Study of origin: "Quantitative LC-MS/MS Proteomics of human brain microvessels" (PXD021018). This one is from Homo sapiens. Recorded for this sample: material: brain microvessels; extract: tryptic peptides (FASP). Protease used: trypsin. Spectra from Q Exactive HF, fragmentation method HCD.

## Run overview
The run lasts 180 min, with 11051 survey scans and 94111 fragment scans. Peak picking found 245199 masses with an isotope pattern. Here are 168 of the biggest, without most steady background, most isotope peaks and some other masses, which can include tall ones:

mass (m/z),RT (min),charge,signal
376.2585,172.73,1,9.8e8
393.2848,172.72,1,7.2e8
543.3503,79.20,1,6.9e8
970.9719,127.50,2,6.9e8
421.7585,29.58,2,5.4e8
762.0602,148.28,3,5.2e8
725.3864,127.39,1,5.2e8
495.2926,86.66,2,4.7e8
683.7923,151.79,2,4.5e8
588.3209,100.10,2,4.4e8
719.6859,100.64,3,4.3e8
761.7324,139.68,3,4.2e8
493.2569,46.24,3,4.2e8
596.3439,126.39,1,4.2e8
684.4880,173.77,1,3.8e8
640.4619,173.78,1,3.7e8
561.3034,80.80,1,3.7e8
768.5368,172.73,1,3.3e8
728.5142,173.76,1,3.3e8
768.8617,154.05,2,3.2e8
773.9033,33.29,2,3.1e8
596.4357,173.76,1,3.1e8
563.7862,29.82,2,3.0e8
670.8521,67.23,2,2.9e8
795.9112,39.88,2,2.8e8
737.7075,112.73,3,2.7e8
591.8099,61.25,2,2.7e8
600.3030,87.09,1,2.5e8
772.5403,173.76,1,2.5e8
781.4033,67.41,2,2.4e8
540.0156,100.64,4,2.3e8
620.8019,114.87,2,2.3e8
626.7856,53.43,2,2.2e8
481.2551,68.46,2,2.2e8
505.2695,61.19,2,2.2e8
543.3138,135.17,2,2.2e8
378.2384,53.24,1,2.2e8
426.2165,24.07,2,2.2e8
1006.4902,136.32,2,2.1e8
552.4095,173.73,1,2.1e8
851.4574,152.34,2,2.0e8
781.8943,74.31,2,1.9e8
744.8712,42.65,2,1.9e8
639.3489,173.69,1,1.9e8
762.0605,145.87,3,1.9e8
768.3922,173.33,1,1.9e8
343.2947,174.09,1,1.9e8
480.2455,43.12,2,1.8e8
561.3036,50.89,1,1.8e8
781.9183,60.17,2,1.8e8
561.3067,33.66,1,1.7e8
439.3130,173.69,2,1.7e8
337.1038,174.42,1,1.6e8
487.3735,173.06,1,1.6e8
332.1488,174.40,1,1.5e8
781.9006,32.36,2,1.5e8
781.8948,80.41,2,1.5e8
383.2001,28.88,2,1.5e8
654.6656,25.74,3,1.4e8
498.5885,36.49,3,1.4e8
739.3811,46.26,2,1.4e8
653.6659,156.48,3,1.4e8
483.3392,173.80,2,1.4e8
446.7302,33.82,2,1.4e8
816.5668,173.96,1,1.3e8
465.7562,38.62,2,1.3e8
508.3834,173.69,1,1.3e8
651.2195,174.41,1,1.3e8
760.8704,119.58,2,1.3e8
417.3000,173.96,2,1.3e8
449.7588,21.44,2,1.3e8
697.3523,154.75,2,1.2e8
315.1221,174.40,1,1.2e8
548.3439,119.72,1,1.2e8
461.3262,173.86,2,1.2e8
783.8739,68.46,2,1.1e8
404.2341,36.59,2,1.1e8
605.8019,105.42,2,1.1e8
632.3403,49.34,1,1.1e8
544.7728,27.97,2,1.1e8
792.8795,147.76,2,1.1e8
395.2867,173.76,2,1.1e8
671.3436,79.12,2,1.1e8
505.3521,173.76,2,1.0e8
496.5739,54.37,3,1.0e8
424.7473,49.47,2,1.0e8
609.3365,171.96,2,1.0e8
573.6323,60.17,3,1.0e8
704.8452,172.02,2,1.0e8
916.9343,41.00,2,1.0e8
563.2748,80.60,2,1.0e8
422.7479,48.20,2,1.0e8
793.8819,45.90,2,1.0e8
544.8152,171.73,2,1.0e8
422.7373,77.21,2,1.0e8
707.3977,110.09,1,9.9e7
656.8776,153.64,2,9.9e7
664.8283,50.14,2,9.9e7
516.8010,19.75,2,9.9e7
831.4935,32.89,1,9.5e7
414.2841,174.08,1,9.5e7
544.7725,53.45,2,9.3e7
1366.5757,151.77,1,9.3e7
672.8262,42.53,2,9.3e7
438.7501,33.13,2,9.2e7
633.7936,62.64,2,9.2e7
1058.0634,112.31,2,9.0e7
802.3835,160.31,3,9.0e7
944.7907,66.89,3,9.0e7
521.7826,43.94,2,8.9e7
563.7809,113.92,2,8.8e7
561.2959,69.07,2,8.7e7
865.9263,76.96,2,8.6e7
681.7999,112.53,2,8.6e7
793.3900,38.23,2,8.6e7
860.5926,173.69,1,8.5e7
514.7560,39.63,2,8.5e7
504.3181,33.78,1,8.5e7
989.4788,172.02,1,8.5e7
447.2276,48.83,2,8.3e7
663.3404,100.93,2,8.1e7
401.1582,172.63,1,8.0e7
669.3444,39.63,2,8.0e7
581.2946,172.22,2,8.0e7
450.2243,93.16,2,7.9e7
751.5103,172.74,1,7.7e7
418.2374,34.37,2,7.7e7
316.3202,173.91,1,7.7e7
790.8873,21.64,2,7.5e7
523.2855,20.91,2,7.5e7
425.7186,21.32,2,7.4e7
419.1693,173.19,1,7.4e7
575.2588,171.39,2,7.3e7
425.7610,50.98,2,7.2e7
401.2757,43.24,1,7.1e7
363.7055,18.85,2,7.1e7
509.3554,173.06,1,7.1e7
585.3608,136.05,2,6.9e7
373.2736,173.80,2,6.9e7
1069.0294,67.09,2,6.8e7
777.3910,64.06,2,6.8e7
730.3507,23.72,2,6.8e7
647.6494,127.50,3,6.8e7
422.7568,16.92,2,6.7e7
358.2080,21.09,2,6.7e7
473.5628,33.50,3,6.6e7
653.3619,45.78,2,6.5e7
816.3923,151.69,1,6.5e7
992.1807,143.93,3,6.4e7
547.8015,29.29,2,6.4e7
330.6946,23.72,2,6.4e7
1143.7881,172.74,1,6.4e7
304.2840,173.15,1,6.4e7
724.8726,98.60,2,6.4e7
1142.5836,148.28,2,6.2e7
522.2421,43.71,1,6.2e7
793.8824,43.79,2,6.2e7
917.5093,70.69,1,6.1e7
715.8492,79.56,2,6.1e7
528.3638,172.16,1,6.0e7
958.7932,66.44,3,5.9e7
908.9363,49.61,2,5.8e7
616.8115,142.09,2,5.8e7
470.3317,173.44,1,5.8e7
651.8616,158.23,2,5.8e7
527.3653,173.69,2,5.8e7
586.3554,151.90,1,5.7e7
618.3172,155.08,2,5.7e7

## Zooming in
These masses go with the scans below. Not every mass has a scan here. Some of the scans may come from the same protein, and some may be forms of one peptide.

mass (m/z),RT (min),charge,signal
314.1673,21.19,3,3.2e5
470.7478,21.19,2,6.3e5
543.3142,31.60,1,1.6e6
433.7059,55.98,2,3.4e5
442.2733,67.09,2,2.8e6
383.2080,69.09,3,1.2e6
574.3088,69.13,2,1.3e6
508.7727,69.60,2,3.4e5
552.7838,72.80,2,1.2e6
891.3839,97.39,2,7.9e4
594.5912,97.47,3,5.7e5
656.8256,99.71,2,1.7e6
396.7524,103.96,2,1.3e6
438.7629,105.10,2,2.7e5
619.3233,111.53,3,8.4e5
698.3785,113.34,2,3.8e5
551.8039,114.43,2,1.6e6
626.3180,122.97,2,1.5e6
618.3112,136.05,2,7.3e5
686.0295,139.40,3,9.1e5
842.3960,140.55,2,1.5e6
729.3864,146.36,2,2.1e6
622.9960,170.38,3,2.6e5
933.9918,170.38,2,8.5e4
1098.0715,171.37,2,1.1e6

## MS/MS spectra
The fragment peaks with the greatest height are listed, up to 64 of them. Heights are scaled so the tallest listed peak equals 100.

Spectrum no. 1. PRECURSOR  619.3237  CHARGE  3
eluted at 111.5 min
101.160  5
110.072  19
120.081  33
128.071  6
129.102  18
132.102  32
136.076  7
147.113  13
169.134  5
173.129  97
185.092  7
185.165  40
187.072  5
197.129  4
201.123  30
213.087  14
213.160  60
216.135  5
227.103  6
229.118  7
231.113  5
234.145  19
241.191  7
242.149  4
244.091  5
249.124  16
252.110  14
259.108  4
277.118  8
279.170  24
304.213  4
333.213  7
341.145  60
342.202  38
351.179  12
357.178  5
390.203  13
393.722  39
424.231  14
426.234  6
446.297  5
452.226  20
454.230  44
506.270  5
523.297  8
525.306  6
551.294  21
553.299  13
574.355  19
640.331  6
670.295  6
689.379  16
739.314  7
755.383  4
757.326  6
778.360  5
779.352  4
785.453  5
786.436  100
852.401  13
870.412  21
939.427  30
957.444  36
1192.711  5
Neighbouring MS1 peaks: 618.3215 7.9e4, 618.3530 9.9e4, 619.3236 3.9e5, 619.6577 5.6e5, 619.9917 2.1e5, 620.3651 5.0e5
Ions assigned:
m/z 110.072: H immonium
m/z 120.081: F immonium
m/z 129.102: y_1-H2O
m/z 147.113: y_1
m/z 173.129: a_2
m/z 185.092: internal PD-CO
m/z 185.165: internal LV-CO
m/z 201.123: b_2
m/z 213.087: internal PD
m/z 213.160: internal LV
m/z 216.135: y_2-H2O
m/z 234.145: y_2
m/z 242.149: internal QL
m/z 244.091: internal DQ
m/z 252.110: internal GGH
m/z 279.170: y_5-NH3^2+
m/z 333.213: y_3
m/z 341.145: internal PDQ
m/z 351.179: internal GGHV
m/z 357.178: internal DQL
m/z 393.722: y_7^2+
m/z 424.231: a_5
m/z 446.297: y_4
m/z 452.226: b_5
m/z 454.230: internal LPDQ
m/z 523.297: a_6
m/z 551.294: b_6
m/z 553.299: internal PDQLV
m/z 574.355: y_5
m/z 640.331: internal PDQLVS
m/z 689.379: y_6
m/z 755.383: b_8
m/z 786.436: y_7
m/z 852.401: b_9-H2O
m/z 870.412: b_9
m/z 939.427: b_10-H2O
m/z 957.444: b_10
Likeliest peptide: SLGGHVGFDSLPDQLVSK
Match confidence: 0.99
Source protein: Septin-8 (SEPTIN8, Q92599)

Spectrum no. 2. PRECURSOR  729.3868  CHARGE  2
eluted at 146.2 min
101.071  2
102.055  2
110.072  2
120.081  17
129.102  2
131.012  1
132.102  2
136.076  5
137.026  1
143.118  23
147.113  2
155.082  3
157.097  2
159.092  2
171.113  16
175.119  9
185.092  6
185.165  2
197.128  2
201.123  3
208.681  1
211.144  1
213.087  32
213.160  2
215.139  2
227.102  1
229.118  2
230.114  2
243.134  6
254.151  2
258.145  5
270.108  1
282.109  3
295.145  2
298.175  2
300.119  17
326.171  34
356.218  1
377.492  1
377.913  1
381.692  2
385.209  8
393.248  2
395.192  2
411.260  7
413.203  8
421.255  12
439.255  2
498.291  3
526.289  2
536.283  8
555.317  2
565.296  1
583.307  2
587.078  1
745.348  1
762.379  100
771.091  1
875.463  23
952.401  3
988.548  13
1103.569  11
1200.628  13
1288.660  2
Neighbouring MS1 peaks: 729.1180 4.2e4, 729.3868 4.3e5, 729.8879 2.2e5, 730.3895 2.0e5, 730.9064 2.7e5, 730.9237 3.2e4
Ions assigned:
m/z 102.055: E immonium
m/z 120.081: F immonium
m/z 143.118: a_2
m/z 157.097: internal SP-CO
m/z 171.113: b_2
m/z 175.119: y_1
m/z 185.092: internal SP
m/z 201.123: internal IS
m/z 211.144: internal LP
m/z 213.087: internal PD
m/z 227.102: internal PE
m/z 229.118: internal DL
m/z 258.145: b_3
m/z 282.109: internal SPD-H2O
m/z 298.175: internal ISP
m/z 300.119: internal SPD
m/z 326.171: internal PDL
m/z 381.692: y_6^2+
m/z 413.203: internal ISPD
m/z 421.255: y_3
m/z 439.255: internal PDLL
m/z 536.283: y_4
m/z 555.317: a_6
m/z 565.296: b_6-H2O
m/z 583.307: b_6
m/z 745.348: y_6-NH3
m/z 762.379: y_6
m/z 875.463: y_7
m/z 988.548: y_8
m/z 1103.569: y_9
m/z 1200.628: y_10
Likeliest peptide: GISPDLLPEDFVR
Match confidence: 0.99
Source protein: SUMO-activating enzyme subunit 1 (SAE1, Q9UBE0)

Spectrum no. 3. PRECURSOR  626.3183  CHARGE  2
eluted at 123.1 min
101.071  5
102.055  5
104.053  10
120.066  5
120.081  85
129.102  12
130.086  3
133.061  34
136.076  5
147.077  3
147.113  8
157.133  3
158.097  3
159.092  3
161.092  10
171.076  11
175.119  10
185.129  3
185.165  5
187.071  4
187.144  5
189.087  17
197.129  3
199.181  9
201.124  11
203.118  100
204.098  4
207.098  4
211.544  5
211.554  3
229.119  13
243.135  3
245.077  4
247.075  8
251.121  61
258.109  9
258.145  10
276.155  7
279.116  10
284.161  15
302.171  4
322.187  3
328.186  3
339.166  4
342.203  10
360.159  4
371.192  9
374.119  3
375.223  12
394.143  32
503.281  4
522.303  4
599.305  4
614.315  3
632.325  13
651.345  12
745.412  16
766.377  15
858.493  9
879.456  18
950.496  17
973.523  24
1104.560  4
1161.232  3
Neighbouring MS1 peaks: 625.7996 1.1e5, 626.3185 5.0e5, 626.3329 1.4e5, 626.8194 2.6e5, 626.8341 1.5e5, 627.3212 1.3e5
Ions assigned:
m/z 101.071: Q immonium
m/z 102.055: E immonium
m/z 104.053: M immonium
m/z 120.081: F immonium
m/z 129.102: y_1-H2O
m/z 130.086: y_1-NH3
m/z 147.113: y_1
m/z 201.124: internal DL-CO
m/z 229.119: internal DL
m/z 243.135: internal IE
m/z 247.075: internal MD
m/z 251.121: a_2
m/z 258.109: internal EQ
m/z 258.145: y_2-H2O
m/z 276.155: y_2
m/z 279.116: b_2
m/z 342.203: internal DLI
m/z 360.159: internal MDL
m/z 371.192: internal IEQ
m/z 375.223: y_3
m/z 394.143: b_3
m/z 503.281: y_4
m/z 614.315: y_5-H2O
m/z 632.325: y_5
m/z 745.412: y_6
m/z 858.493: y_7
m/z 973.523: y_8
m/z 1104.560: y_9
Likeliest peptide: FMDLIEQVEK
Match confidence: 0.99
Source protein: Ubiquitin thioesterase OTUB1 (OTUB1, Q96FW1)

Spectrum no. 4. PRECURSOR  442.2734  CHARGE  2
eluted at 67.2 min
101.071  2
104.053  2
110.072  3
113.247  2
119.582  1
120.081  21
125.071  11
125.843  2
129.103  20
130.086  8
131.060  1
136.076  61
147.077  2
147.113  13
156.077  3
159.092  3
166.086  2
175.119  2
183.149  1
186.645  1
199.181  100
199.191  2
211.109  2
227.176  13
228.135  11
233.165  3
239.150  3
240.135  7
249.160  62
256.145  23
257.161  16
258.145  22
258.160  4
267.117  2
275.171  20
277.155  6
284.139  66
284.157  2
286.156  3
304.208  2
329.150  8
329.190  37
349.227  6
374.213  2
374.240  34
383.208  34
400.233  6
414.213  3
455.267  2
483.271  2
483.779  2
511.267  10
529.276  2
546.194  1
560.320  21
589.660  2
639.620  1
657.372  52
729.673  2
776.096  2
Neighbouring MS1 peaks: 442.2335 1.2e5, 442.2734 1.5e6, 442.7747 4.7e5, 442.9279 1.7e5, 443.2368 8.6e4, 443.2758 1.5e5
Ions assigned:
m/z 101.071: Q immonium
m/z 129.103: y_1-H2O
m/z 130.086: y_1-NH3
m/z 147.113: y_1
m/z 159.092: W immonium
m/z 199.181: a_2
m/z 227.176: b_2
m/z 228.135: internal VQ
m/z 256.145: internal PW-CO
m/z 257.161: y_2-H2O
m/z 258.145: y_2-NH3
m/z 258.160: internal WV-CO
m/z 275.171: y_2
m/z 284.139: internal PW
m/z 286.156: internal WV
m/z 329.190: y_5^2+
m/z 374.240: y_3
m/z 383.208: internal PWV
m/z 414.213: internal WVQ
m/z 511.267: internal PWVQ
m/z 560.320: y_4
m/z 657.372: y_5
Likeliest peptide: LIPWVQK
Match confidence: 0.98
Source protein: Prohibitin 1 (PHB1, P35232) (or a close relative)

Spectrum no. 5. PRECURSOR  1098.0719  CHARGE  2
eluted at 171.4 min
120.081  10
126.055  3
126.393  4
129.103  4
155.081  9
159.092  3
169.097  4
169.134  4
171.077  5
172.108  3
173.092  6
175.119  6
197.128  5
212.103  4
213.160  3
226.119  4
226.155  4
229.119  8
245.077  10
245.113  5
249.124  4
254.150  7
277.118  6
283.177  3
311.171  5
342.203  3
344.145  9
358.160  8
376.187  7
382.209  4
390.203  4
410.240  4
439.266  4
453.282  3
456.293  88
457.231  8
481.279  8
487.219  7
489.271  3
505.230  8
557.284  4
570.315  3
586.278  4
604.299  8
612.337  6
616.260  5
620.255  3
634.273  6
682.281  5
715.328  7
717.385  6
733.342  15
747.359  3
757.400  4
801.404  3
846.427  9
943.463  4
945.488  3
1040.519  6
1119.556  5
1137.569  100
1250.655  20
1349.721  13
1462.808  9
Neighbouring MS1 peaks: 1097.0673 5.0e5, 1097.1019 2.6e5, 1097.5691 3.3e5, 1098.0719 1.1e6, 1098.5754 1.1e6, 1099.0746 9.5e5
Ions assigned:
m/z 120.081: F immonium
m/z 155.081: internal PG
m/z 159.092: W immonium
m/z 169.097: internal PA
m/z 175.119: y_1
m/z 213.160: internal VI
m/z 229.119: internal LD
m/z 245.077: internal DE
m/z 249.124: a_2
m/z 277.118: b_2
m/z 342.203: internal EVI
m/z 344.145: internal DEV
m/z 358.160: internal LDE
m/z 376.187: internal FLD
m/z 390.203: b_3
m/z 439.266: y_4-NH3
m/z 456.293: y_4
m/z 457.231: internal LDEV
m/z 487.219: b_4-H2O
m/z 505.230: b_4
m/z 616.260: b_5-H2O
m/z 634.273: b_5
m/z 682.281: internal PPGEWD
m/z 715.328: b_6-H2O
m/z 733.342: b_6
m/z 757.400: y_6
m/z 846.427: b_7
m/z 943.463: y_8
m/z 945.488: b_8
m/z 1040.519: y_9
m/z 1119.556: y_10-H2O
m/z 1137.569: y_10
m/z 1250.655: y_11
m/z 1349.721: y_12
m/z 1462.808: y_13
Likeliest peptide: EFLDEVIVLPPGEWDPAIR
Match confidence: 0.99
Source protein: Electrogenic sodium bicarbonate cotransporter 1 (SLC4A4, Q9Y6R1)

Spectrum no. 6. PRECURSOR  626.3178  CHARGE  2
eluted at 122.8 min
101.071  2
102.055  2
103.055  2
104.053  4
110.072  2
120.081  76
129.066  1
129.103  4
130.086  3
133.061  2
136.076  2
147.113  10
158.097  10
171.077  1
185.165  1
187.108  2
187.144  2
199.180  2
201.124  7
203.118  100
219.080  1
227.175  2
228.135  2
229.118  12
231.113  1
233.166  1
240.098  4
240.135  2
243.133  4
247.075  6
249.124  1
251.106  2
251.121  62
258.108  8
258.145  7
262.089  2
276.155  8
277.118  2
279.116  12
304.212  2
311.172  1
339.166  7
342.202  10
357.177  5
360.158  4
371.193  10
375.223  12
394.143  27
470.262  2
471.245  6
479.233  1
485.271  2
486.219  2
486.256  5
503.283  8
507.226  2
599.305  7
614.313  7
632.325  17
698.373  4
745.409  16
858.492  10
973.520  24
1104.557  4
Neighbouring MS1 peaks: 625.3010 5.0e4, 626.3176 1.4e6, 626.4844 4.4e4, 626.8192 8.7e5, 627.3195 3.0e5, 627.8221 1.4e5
The same precursor as scan 3 and at about the same time. Shared peaks include that scan's y_2, y_3, y_4, y_5, y_6, y_7, y_8 and y_9.
Ions assigned:
m/z 101.071: Q immonium
m/z 102.055: E immonium
m/z 104.053: M immonium
m/z 120.081: F immonium
m/z 129.103: y_1-H2O
m/z 130.086: y_1-NH3
m/z 147.113: y_1
m/z 199.180: internal LI-CO
m/z 201.124: internal DL-CO
m/z 219.080: internal MD-CO
m/z 227.175: internal LI
m/z 228.135: internal QV
m/z 229.118: internal DL
m/z 240.098: internal EQ-H2O
m/z 243.133: internal IE
m/z 247.075: internal MD
m/z 251.121: a_2
m/z 258.108: internal EQ
m/z 258.145: y_2-H2O
m/z 276.155: y_2
m/z 279.116: b_2
m/z 339.166: internal EQV-H2O
m/z 342.202: internal DLI
m/z 357.177: internal EQV
m/z 360.158: internal MDL
m/z 371.193: internal IEQ
m/z 375.223: y_3
m/z 394.143: b_3
m/z 470.262: internal IEQV
m/z 471.245: internal DLIE
m/z 479.233: a_4
m/z 485.271: y_4-H2O
m/z 486.219: internal EQVE
m/z 486.256: y_4-NH3
m/z 503.283: y_4
m/z 507.226: b_4
m/z 614.313: y_5-H2O
m/z 632.325: y_5
m/z 745.409: y_6
m/z 858.492: y_7
m/z 973.520: y_8
m/z 1104.557: y_9
Likeliest peptide: FMDLIEQVEK
Match confidence: 0.99
Source protein: Ubiquitin thioesterase OTUB1 (OTUB1, Q96FW1)

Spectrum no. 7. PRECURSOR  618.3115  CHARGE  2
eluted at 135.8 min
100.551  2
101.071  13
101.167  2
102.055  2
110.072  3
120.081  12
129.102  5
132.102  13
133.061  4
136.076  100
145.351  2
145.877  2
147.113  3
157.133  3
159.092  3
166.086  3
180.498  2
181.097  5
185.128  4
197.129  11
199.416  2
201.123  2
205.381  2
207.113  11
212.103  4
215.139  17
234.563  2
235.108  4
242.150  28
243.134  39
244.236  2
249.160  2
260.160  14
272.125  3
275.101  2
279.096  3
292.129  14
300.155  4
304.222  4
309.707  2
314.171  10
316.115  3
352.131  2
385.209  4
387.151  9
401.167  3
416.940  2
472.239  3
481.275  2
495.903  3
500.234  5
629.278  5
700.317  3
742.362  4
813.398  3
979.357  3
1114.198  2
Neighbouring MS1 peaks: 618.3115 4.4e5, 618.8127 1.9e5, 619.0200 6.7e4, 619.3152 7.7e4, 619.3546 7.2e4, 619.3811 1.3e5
Ions assigned:
m/z 101.071: Q immonium
m/z 102.055: E immonium
m/z 132.102: y_1
m/z 136.076: Y immonium
m/z 157.133: internal IA-CO
m/z 185.128: internal IA
m/z 207.113: internal AY-CO
m/z 215.139: a_2
m/z 235.108: internal AY
m/z 242.150: y_2-H2O
m/z 243.134: b_2
m/z 260.160: y_2
m/z 272.125: internal EAA
m/z 292.129: internal YQ
m/z 300.155: internal DIA
m/z 314.171: b_3
m/z 316.115: internal AED
m/z 385.209: b_4
m/z 387.151: internal AAED
m/z 401.167: internal EAAE
m/z 629.278: b_6
m/z 742.362: b_7
m/z 813.398: b_8
Likeliest peptide: LEAAEDIAYQL
Match confidence: 0.99
Source protein: Prohibitin 1 (PHB1, P35232)

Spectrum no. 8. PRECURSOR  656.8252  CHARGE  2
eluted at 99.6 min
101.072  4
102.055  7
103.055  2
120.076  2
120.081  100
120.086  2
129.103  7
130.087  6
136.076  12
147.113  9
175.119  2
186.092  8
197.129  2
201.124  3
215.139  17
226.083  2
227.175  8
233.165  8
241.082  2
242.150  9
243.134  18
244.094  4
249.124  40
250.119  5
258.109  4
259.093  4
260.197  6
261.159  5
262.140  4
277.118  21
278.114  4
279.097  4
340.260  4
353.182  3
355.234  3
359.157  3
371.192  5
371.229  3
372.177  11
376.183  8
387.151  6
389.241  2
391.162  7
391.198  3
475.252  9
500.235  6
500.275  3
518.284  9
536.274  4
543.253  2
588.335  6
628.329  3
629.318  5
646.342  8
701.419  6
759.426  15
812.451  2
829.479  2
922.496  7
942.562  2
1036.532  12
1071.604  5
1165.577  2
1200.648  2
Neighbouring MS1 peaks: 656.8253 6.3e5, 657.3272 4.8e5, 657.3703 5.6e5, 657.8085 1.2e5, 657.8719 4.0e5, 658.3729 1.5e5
Ions assigned:
m/z 101.072: Q immonium
m/z 102.055: E immonium
m/z 120.081: F immonium
m/z 129.103: y_1-H2O
m/z 130.087: y_1-NH3
m/z 136.076: Y immonium
m/z 147.113: y_1
m/z 215.139: internal EL-CO
m/z 226.083: internal EN-H2O
m/z 241.082: internal EE-H2O
m/z 242.150: internal LQ
m/z 243.134: internal EL
m/z 244.094: internal EN
m/z 249.124: a_2
m/z 250.119: internal NY-CO
m/z 258.109: internal QE
m/z 259.093: internal EE
m/z 260.197: y_2
m/z 277.118: b_2
m/z 278.114: internal NY
m/z 353.182: internal LQE-H2O
m/z 371.192: internal LQE
m/z 371.229: y_3-H2O
m/z 372.177: internal EEL
m/z 387.151: internal QEE
m/z 389.241: y_3
m/z 391.162: b_3
m/z 391.198: internal NYL
m/z 500.235: internal LQEE
m/z 500.275: y_4-H2O
m/z 518.284: y_4
m/z 628.329: y_5-H2O
m/z 629.318: y_5-NH3
m/z 646.342: y_5
m/z 759.426: y_6
m/z 922.496: y_7
m/z 1036.532: y_8
m/z 1165.577: y_9
Likeliest peptide: FENYLQEELK
Match confidence: 0.99
Source protein: Septin-8 (SEPTIN8, Q92599)

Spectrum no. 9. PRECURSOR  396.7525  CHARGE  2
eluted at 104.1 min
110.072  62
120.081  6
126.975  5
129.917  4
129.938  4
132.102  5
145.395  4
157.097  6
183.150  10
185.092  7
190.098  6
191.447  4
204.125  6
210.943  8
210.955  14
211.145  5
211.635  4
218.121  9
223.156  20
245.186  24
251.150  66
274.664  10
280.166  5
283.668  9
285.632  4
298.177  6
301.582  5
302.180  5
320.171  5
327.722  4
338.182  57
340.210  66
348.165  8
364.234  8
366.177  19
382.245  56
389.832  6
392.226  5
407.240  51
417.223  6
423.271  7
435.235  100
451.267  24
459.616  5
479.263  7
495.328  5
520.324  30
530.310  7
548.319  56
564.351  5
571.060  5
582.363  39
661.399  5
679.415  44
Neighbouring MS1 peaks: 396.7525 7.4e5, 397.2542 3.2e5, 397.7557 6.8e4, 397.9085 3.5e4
Ions assigned:
m/z 110.072: H immonium
m/z 132.102: y_1
m/z 218.121: b_4^2+
m/z 245.186: y_2
m/z 274.664: b_5^2+
m/z 280.166: internal PSL-H2O
m/z 298.177: internal PSL
m/z 407.240: a_4
m/z 417.223: b_4-H2O
m/z 435.235: b_4
m/z 520.324: a_5
m/z 530.310: b_5-H2O
m/z 548.319: b_5
m/z 661.399: b_6
Likeliest peptide: HPSLILL
Match confidence: 0.20
Other possibilities: HPSLLLL (prob. 0.20)
Source protein: Transmembrane gamma-carboxyglutamic acid protein 2 (PRRG2, O14669) (or a close relative), if the peptide is right

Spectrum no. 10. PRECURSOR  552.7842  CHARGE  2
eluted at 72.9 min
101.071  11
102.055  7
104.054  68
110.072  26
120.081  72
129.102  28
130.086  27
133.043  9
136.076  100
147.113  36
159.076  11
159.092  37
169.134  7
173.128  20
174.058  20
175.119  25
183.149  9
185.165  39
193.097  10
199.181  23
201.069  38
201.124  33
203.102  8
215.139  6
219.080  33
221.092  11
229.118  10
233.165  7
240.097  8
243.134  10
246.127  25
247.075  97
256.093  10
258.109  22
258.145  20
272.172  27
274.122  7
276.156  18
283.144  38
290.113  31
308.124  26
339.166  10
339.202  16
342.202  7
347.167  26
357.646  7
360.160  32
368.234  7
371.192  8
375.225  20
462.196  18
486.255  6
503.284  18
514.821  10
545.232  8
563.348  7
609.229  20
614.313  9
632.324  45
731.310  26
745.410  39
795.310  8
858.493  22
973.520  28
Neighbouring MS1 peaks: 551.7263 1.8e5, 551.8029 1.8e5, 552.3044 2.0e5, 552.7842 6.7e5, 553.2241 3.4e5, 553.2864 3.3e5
Compared with scan 6, this peptide measures about 147.07 Da lighter. Shared peaks include that scan's y_1, y_2, y_3, y_4, y_5, y_6, y_7 and y_8. Shifted by that mass: scan 6's b_3 to 247.075 (b_2 here), b_4 to 360.160 (b_3 here).
Ions assigned:
m/z 101.071: Q immonium
m/z 102.055: E immonium
m/z 104.054: M immonium
m/z 129.102: y_1-H2O
m/z 130.086: y_1-NH3
m/z 147.113: y_1
m/z 219.080: a_2
m/z 247.075: b_2
m/z 258.145: y_2-H2O
m/z 276.156: y_2
m/z 342.202: internal DLI
m/z 360.160: b_3
m/z 371.192: internal IEQ
m/z 375.225: y_3
m/z 486.255: y_4-NH3
m/z 503.284: y_4
m/z 614.313: y_5-H2O
m/z 632.324: y_5
m/z 745.410: y_6
m/z 858.493: y_7
m/z 973.520: y_8
Likeliest peptide: MDLIEQVEK
Match confidence: 0.99
Source protein: Ubiquitin thioesterase OTUB1 (OTUB1, Q96FW1)

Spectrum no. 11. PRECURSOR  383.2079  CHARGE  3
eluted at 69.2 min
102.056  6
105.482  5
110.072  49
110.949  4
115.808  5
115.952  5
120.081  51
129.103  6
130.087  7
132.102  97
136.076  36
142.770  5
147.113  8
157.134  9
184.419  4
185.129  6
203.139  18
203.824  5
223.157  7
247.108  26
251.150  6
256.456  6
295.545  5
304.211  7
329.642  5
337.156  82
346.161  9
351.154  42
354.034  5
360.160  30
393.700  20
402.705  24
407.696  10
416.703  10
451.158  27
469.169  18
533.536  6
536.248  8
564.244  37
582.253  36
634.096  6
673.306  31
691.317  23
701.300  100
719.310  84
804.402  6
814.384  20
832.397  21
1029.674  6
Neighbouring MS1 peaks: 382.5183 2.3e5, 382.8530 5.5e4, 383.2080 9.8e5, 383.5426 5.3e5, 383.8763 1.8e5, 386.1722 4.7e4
Ions assigned:
m/z 102.056: a_1
m/z 110.072: H immonium
m/z 132.102: y_1
m/z 185.129: y_2-H2O
m/z 203.139: y_2
m/z 223.157: internal HI-CO
m/z 251.150: internal HI
m/z 351.154: b_6-H2O^2+
m/z 360.160: b_6^2+
m/z 407.696: b_7-H2O^2+
m/z 416.703: b_7^2+
m/z 451.158: b_4-H2O
m/z 469.169: b_4
m/z 564.244: b_5-H2O
m/z 582.253: b_5
m/z 691.317: a_6
m/z 701.300: b_6-H2O
m/z 719.310: b_6
m/z 804.402: a_7
m/z 814.384: b_7-H2O
m/z 832.397: b_7
Likeliest peptide: ESDHIHIIAL
Match confidence: 0.99
Source protein: Ubiquitin thioesterase OTUB1 (OTUB1, Q96FW1)

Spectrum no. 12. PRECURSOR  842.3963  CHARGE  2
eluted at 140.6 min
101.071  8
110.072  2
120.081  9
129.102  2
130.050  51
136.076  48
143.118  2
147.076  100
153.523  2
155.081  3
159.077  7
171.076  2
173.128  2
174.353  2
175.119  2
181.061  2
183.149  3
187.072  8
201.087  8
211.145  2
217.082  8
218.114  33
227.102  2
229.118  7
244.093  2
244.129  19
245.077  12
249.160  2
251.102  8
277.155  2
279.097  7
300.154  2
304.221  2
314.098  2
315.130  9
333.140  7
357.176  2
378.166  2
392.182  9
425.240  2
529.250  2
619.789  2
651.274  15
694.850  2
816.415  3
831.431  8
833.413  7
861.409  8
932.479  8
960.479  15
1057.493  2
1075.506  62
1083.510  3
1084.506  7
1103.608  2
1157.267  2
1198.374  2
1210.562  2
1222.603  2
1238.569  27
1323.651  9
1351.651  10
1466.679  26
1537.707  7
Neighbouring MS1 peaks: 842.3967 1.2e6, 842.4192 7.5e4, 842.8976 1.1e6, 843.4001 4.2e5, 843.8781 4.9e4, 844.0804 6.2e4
Ions assigned:
m/z 101.071: Q immonium
m/z 130.050: y_1-NH3
m/z 136.076: Y immonium
m/z 147.076: y_1
m/z 159.077: internal DA-CO
m/z 183.149: internal PI-CO
m/z 187.072: internal DA
m/z 201.087: y_2-NH3
m/z 211.145: internal PI
m/z 217.082: a_2
m/z 218.114: y_2
m/z 229.118: internal ID
m/z 245.077: b_2
m/z 249.160: internal YI-CO
m/z 251.102: internal SY
m/z 277.155: internal YI
m/z 279.097: internal DY
m/z 300.154: internal IDA
m/z 314.098: b_3-H2O
m/z 315.130: y_3-H2O
m/z 333.140: y_3
m/z 378.166: internal VDY
m/z 392.182: internal DYI
m/z 425.240: internal PIVD
m/z 529.250: b_9-H2O^2+
m/z 619.789: b_10^2+
m/z 651.274: b_5
m/z 833.413: a_7
m/z 861.409: b_7
m/z 932.479: a_8
m/z 960.479: b_8
m/z 1057.493: b_9-H2O
m/z 1075.506: b_9
m/z 1238.569: b_10
m/z 1323.651: a_11
m/z 1351.651: b_11
m/z 1466.679: b_12
m/z 1537.707: b_13
Likeliest peptide: DESYRPIVDYIDAQ
Match confidence: 0.99
Source protein: Septin-8 (SEPTIN8, Q92599)

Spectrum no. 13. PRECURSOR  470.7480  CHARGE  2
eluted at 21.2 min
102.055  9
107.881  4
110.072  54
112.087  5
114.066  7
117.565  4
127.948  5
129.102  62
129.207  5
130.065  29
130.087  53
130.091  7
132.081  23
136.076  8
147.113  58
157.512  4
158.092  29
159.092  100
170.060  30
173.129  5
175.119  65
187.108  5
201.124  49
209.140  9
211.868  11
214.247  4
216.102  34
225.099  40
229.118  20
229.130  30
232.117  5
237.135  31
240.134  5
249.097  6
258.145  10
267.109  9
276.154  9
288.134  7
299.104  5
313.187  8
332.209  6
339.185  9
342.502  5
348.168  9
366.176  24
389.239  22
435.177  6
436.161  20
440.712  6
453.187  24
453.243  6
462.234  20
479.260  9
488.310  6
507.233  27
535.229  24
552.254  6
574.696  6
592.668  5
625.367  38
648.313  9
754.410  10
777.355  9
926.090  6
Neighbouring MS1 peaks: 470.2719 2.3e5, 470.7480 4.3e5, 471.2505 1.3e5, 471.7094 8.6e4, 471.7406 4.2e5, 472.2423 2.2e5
Ions assigned:
m/z 102.055: E immonium
m/z 110.072: H immonium
m/z 129.102: y_1-H2O
m/z 130.087: y_1-NH3
m/z 147.113: y_1
m/z 159.092: W immonium
m/z 258.145: y_2-H2O
m/z 276.154: y_2
m/z 288.134: a_2
m/z 313.187: y_5^2+
m/z 348.168: internal EHV-H2O
m/z 366.176: internal EHV
m/z 389.239: y_3
m/z 435.177: b_3-H2O
m/z 453.187: b_3
m/z 462.234: precursor-NH3^2+
m/z 479.260: internal EHVL
m/z 488.310: y_4
m/z 552.254: b_4
m/z 625.367: y_5
m/z 754.410: y_6
Likeliest peptide: WEHVLEK
Match confidence: 0.99
Source protein: Contactin-1 (CNTN1, Q12860)

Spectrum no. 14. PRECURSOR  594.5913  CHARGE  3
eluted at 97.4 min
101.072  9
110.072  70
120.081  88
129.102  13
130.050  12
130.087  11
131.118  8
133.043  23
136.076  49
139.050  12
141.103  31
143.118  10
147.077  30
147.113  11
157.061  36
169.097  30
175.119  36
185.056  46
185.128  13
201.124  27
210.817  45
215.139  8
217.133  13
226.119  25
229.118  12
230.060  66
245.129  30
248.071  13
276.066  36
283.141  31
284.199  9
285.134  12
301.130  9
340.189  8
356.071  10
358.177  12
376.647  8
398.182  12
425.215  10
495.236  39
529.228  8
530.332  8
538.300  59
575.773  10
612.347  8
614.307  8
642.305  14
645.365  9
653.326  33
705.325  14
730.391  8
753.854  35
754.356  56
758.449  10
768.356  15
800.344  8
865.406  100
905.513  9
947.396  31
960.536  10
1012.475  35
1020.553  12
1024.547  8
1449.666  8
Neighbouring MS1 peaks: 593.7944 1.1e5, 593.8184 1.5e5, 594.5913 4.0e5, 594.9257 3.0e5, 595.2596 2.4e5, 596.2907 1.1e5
Ions assigned:
m/z 110.072: H immonium
m/z 120.081: F immonium
m/z 133.043: a_1
m/z 136.076: Y immonium
m/z 175.119: y_1
m/z 201.124: internal LS
m/z 217.133: internal FP-CO
m/z 229.118: internal DL
m/z 245.129: internal FP
m/z 248.071: a_2
m/z 276.066: b_2
m/z 285.134: internal HF
m/z 301.130: internal YH
m/z 358.177: internal PPY
m/z 376.647: b_6-H2O^2+
m/z 398.182: internal PYH
m/z 425.215: y_3
m/z 495.236: internal PPYH
m/z 538.300: y_4
m/z 642.305: internal PPYHF
m/z 653.326: y_5
m/z 705.325: y_11^2+
m/z 753.854: y_12^2+
m/z 754.356: y_12^2+ isotope
m/z 768.356: y_6
m/z 865.406: y_7
m/z 1012.475: y_8
Likeliest peptide: C(cam)DPPYHFPDDLSYR
Match confidence: 0.99
Source protein: Contactin-1 (CNTN1, Q12860)

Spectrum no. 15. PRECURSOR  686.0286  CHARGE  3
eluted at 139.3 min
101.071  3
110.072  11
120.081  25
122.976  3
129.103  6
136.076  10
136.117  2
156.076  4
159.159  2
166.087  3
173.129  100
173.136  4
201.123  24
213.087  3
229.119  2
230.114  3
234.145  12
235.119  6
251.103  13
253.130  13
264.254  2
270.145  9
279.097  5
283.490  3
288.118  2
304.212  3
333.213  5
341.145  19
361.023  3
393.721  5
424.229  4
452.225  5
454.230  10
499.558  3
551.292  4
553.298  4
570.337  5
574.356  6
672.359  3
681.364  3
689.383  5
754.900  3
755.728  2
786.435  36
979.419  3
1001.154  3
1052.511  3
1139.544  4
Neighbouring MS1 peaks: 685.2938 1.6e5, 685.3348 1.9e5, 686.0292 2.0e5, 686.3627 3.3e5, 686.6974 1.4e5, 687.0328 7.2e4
Against scan 1, the neutral mass is about 200.11 Da heavier. Shared peaks include that scan's b_2, y_2, y_3, y_5, y_6, y_7 and y_7^2+.
Ions assigned:
m/z 101.071: Q immonium
m/z 110.072: H immonium
m/z 120.081: F immonium
m/z 129.103: y_1-H2O
m/z 173.129: a_2
m/z 201.123: b_2
m/z 213.087: internal PD
m/z 234.145: y_2
m/z 270.145: b_3-H2O
m/z 333.213: y_3
m/z 341.145: internal PDQ
m/z 393.721: y_7^2+
m/z 454.230: internal LPDQ
m/z 551.292: y_10^2+
m/z 553.298: internal PDQLV
m/z 574.356: y_5
m/z 672.359: y_6-NH3
m/z 689.383: y_6
m/z 786.435: y_7
m/z 1052.511: b_11-H2O
m/z 1139.544: b_12-H2O
Likeliest peptide: SLSLGGHVGFDSLPDQLVSK
Match confidence: 0.90
Source protein: Septin-8 (SEPTIN8, Q92599)

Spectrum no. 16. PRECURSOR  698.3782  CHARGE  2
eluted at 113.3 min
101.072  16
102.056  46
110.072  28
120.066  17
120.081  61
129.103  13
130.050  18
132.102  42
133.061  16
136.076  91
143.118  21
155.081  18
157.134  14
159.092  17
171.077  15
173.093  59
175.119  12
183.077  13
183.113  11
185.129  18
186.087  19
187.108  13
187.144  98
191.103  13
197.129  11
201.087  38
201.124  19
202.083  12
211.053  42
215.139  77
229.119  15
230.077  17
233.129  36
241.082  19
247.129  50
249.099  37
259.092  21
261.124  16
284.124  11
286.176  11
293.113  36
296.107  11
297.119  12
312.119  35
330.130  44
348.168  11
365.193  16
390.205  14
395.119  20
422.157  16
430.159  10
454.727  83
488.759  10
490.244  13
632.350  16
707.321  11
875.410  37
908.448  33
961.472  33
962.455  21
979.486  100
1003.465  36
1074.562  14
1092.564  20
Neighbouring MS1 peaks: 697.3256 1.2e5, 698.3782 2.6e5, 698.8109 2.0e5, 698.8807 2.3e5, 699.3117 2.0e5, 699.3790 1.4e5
Ions assigned:
m/z 101.072: a_1
m/z 102.056: y_1-H2O
m/z 110.072: H immonium
m/z 120.066: y_1
m/z 173.093: y_2-H2O
m/z 191.103: y_2
m/z 249.099: b_2-NH3
m/z 286.176: y_3-H2O
m/z 312.119: internal EEA-H2O
m/z 330.130: internal EEA
m/z 348.168: b_3-NH3
m/z 365.193: b_3
m/z 390.205: b_7^2+
m/z 454.727: b_8^2+
m/z 490.244: b_9^2+
m/z 632.350: b_6-H2O
m/z 908.448: b_8
m/z 961.472: b_9-H2O
m/z 962.455: b_9-NH3
m/z 979.486: b_9
m/z 1074.562: b_10-H2O
m/z 1092.564: b_10
Likeliest peptide: QHVVSVEEALLAT
Match confidence: 0.99
Source protein: Thrombospondin-1 (THBS1, P07996)

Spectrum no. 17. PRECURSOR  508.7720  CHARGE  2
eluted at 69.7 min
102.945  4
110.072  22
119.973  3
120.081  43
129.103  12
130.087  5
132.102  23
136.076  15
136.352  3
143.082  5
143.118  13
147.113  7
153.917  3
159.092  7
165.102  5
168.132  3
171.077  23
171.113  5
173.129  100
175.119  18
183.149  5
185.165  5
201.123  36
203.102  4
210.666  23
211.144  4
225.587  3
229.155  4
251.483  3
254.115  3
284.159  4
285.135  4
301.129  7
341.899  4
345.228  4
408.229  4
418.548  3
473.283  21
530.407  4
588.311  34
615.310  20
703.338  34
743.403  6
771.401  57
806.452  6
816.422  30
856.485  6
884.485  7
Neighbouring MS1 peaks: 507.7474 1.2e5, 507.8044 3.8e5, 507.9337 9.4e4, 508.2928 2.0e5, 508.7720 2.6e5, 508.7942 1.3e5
Ions assigned:
m/z 173.129: a_2
m/z 175.119: y_1
m/z 201.123: b_2
m/z 473.283: y_4
m/z 588.311: y_5
m/z 703.338: y_6
m/z 816.422: y_7
Likeliest peptide: SLLDDANLR
Match confidence: 0.95
Source protein: Protein Hook homolog 3 (HOOK3, Q86VS8)

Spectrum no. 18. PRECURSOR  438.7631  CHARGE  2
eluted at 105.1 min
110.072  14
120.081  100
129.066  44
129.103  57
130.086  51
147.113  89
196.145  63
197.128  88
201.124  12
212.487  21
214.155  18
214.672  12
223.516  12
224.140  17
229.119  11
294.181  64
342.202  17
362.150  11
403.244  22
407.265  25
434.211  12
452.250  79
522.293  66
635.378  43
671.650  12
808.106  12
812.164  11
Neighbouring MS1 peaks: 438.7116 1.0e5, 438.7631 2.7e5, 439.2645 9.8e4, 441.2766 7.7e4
Ions assigned:
m/z 120.081: F immonium
m/z 129.103: y_1-H2O
m/z 130.086: y_1-NH3
m/z 147.113: y_1
m/z 201.124: internal ID-CO
m/z 214.155: a_2
m/z 224.140: b_2-H2O
m/z 229.119: internal ID
m/z 294.181: y_2
m/z 342.202: internal IID
m/z 407.265: y_3
m/z 452.250: b_4-H2O
m/z 522.293: y_4
m/z 635.378: y_5
Likeliest peptide: QIIDLFK
Match confidence: 0.99
Source protein: Phosphatidylinositol 4-kinase alpha (PI4KA, P42356) (or a close relative)

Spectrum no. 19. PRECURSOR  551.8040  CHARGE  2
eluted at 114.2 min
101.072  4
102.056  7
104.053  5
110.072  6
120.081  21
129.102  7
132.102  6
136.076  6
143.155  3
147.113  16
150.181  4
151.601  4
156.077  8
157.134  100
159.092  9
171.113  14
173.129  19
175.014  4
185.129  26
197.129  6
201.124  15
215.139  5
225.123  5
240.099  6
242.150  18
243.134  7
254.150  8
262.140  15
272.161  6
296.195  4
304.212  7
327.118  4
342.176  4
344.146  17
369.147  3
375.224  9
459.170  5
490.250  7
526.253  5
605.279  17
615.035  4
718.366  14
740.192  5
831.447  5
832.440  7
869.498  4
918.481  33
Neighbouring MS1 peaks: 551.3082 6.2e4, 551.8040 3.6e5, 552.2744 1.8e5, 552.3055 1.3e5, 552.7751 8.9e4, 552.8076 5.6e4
Ions assigned:
m/z 129.102: y_1-H2O
m/z 147.113: y_1
m/z 157.134: a_2
m/z 173.129: internal IS-CO
m/z 185.129: b_2
m/z 201.124: internal IS
m/z 254.150: b_3-H2O
m/z 262.140: y_2
m/z 272.161: b_3
m/z 344.146: internal LDD
m/z 375.224: y_3
m/z 459.170: internal DDLD
m/z 490.250: y_4
m/z 605.279: y_5
m/z 718.366: y_6
m/z 831.447: y_7
m/z 918.481: y_8
Likeliest peptide: AISLLDDLDK
Match confidence: 0.99
Source protein: Nucleolar protein 58 (NOP58, Q9Y2X3)

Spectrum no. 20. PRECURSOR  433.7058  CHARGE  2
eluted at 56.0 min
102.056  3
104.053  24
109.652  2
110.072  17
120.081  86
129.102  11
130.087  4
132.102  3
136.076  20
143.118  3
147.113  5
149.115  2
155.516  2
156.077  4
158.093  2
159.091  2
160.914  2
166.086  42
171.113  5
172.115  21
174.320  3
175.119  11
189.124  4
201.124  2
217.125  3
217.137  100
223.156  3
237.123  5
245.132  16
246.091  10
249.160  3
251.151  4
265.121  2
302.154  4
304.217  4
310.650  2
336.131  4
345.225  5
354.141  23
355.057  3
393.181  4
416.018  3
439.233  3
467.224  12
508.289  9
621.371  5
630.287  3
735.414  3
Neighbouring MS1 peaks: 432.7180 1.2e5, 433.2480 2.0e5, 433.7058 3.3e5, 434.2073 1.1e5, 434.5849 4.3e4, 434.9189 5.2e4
Ions assigned:
m/z 110.072: H immonium
m/z 120.081: F immonium
m/z 136.076: Y immonium
m/z 166.086: y_1
m/z 223.156: internal HL-CO
m/z 237.123: y_2
m/z 251.151: internal HL
m/z 336.131: b_3-H2O
m/z 354.141: b_3
m/z 439.233: a_4
m/z 467.224: b_4
m/z 630.287: b_5
Likeliest peptide: TDHLYAF
Match confidence: 0.90
Source protein: Oxidation resistance protein 1 (OXR1, Q8N573)

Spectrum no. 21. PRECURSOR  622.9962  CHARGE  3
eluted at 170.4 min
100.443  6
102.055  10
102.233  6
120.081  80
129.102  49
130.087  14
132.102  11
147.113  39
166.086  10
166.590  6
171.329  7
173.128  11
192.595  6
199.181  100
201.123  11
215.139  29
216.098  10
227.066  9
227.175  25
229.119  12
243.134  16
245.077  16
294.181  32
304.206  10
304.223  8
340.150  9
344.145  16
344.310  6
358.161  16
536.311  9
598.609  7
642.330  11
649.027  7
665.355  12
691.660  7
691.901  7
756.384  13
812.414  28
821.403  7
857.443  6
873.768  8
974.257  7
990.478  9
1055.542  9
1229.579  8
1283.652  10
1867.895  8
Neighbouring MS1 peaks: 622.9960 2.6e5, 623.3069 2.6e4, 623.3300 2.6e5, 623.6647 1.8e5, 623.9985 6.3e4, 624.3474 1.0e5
Ions assigned:
m/z 102.055: E immonium
m/z 120.081: F immonium
m/z 129.102: y_1-H2O
m/z 130.087: y_1-NH3
m/z 147.113: y_1
m/z 199.181: a_2
m/z 201.123: internal DL-CO
m/z 215.139: internal LE-CO
m/z 227.066: internal ED-H2O
m/z 227.175: b_2
m/z 229.119: internal DL
m/z 243.134: internal LE
m/z 245.077: internal ED
m/z 294.181: y_2
m/z 340.150: internal LED-H2O
m/z 344.145: internal DLD
m/z 358.161: internal LED
m/z 536.311: y_4
m/z 642.330: y_10^2+
m/z 665.355: y_5
m/z 756.384: y_12^2+
m/z 812.414: y_6
m/z 1283.652: y_10
Likeliest peptide: ILEDLDLDKFEELFK
Match confidence: 0.99
Source protein: Formin-like protein 3 (FMNL3, Q8IVF7)

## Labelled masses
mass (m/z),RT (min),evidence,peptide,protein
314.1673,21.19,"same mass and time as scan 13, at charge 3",WEHVLEK,CNTN1
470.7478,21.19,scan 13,WEHVLEK,CNTN1
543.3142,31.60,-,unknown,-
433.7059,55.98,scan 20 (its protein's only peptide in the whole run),TDHLYAF,OXR1 (rests on one peptide)
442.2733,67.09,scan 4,LIPWVQK,PHB1 (or a close relative)
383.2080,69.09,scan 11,ESDHIHIIAL,OTUB1
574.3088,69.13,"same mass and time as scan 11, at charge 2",ESDHIHIIAL,OTUB1
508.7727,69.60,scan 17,SLLDDANLR,HOOK3
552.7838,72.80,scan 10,MDLIEQVEK,OTUB1
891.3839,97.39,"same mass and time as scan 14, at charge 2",C(cam)DPPYHFPDDLSYR,CNTN1
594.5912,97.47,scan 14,C(cam)DPPYHFPDDLSYR,CNTN1
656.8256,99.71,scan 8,FENYLQEELK,SEPTIN8
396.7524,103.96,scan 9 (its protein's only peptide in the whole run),HPSLILL (only a guess),"PRRG2 (or a close relative), if the peptide is right (rests on one peptide)"
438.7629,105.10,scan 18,QIIDLFK,PI4KA (or a close relative)
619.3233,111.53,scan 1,SLGGHVGFDSLPDQLVSK,SEPTIN8
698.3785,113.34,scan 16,QHVVSVEEALLAT,THBS1
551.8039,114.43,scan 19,AISLLDDLDK,NOP58
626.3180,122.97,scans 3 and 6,FMDLIEQVEK,OTUB1
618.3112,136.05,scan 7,LEAAEDIAYQL,PHB1
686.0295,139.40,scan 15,SLSLGGHVGFDSLPDQLVSK,SEPTIN8
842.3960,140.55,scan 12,DESYRPIVDYIDAQ,SEPTIN8
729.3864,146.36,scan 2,GISPDLLPEDFVR,SAE1
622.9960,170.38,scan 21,ILEDLDLDKFEELFK,FMNL3
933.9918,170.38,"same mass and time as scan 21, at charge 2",ILEDLDLDKFEELFK,FMNL3
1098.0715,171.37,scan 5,EFLDEVIVLPPGEWDPAIR,SLC4A4

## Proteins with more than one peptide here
- Scans 1, 8, 12 and 15: 4 peptides of Septin-8 (SEPTIN8, Q92599). These scans cover residues 18-37 and 114-137 of its 483 residues.
- Scans 3, 6, 10 and 11: 3 peptides of Ubiquitin thioesterase OTUB1 (OTUB1, Q96FW1). These scans cover residues 142-151 and 214-223 of its 271 residues.
- Scans 4 and 7: 2 peptides of Prohibitin 1 (PHB1, P35232). These scans cover residues 57-63 and 241-251 of its 272 residues. 1 of the peptides could also come from a close relative.
- Scans 13 and 14: 2 peptides of Contactin-1 (CNTN1, Q12860). These scans cover residues 158-171 and 829-835 of its 1018 residues.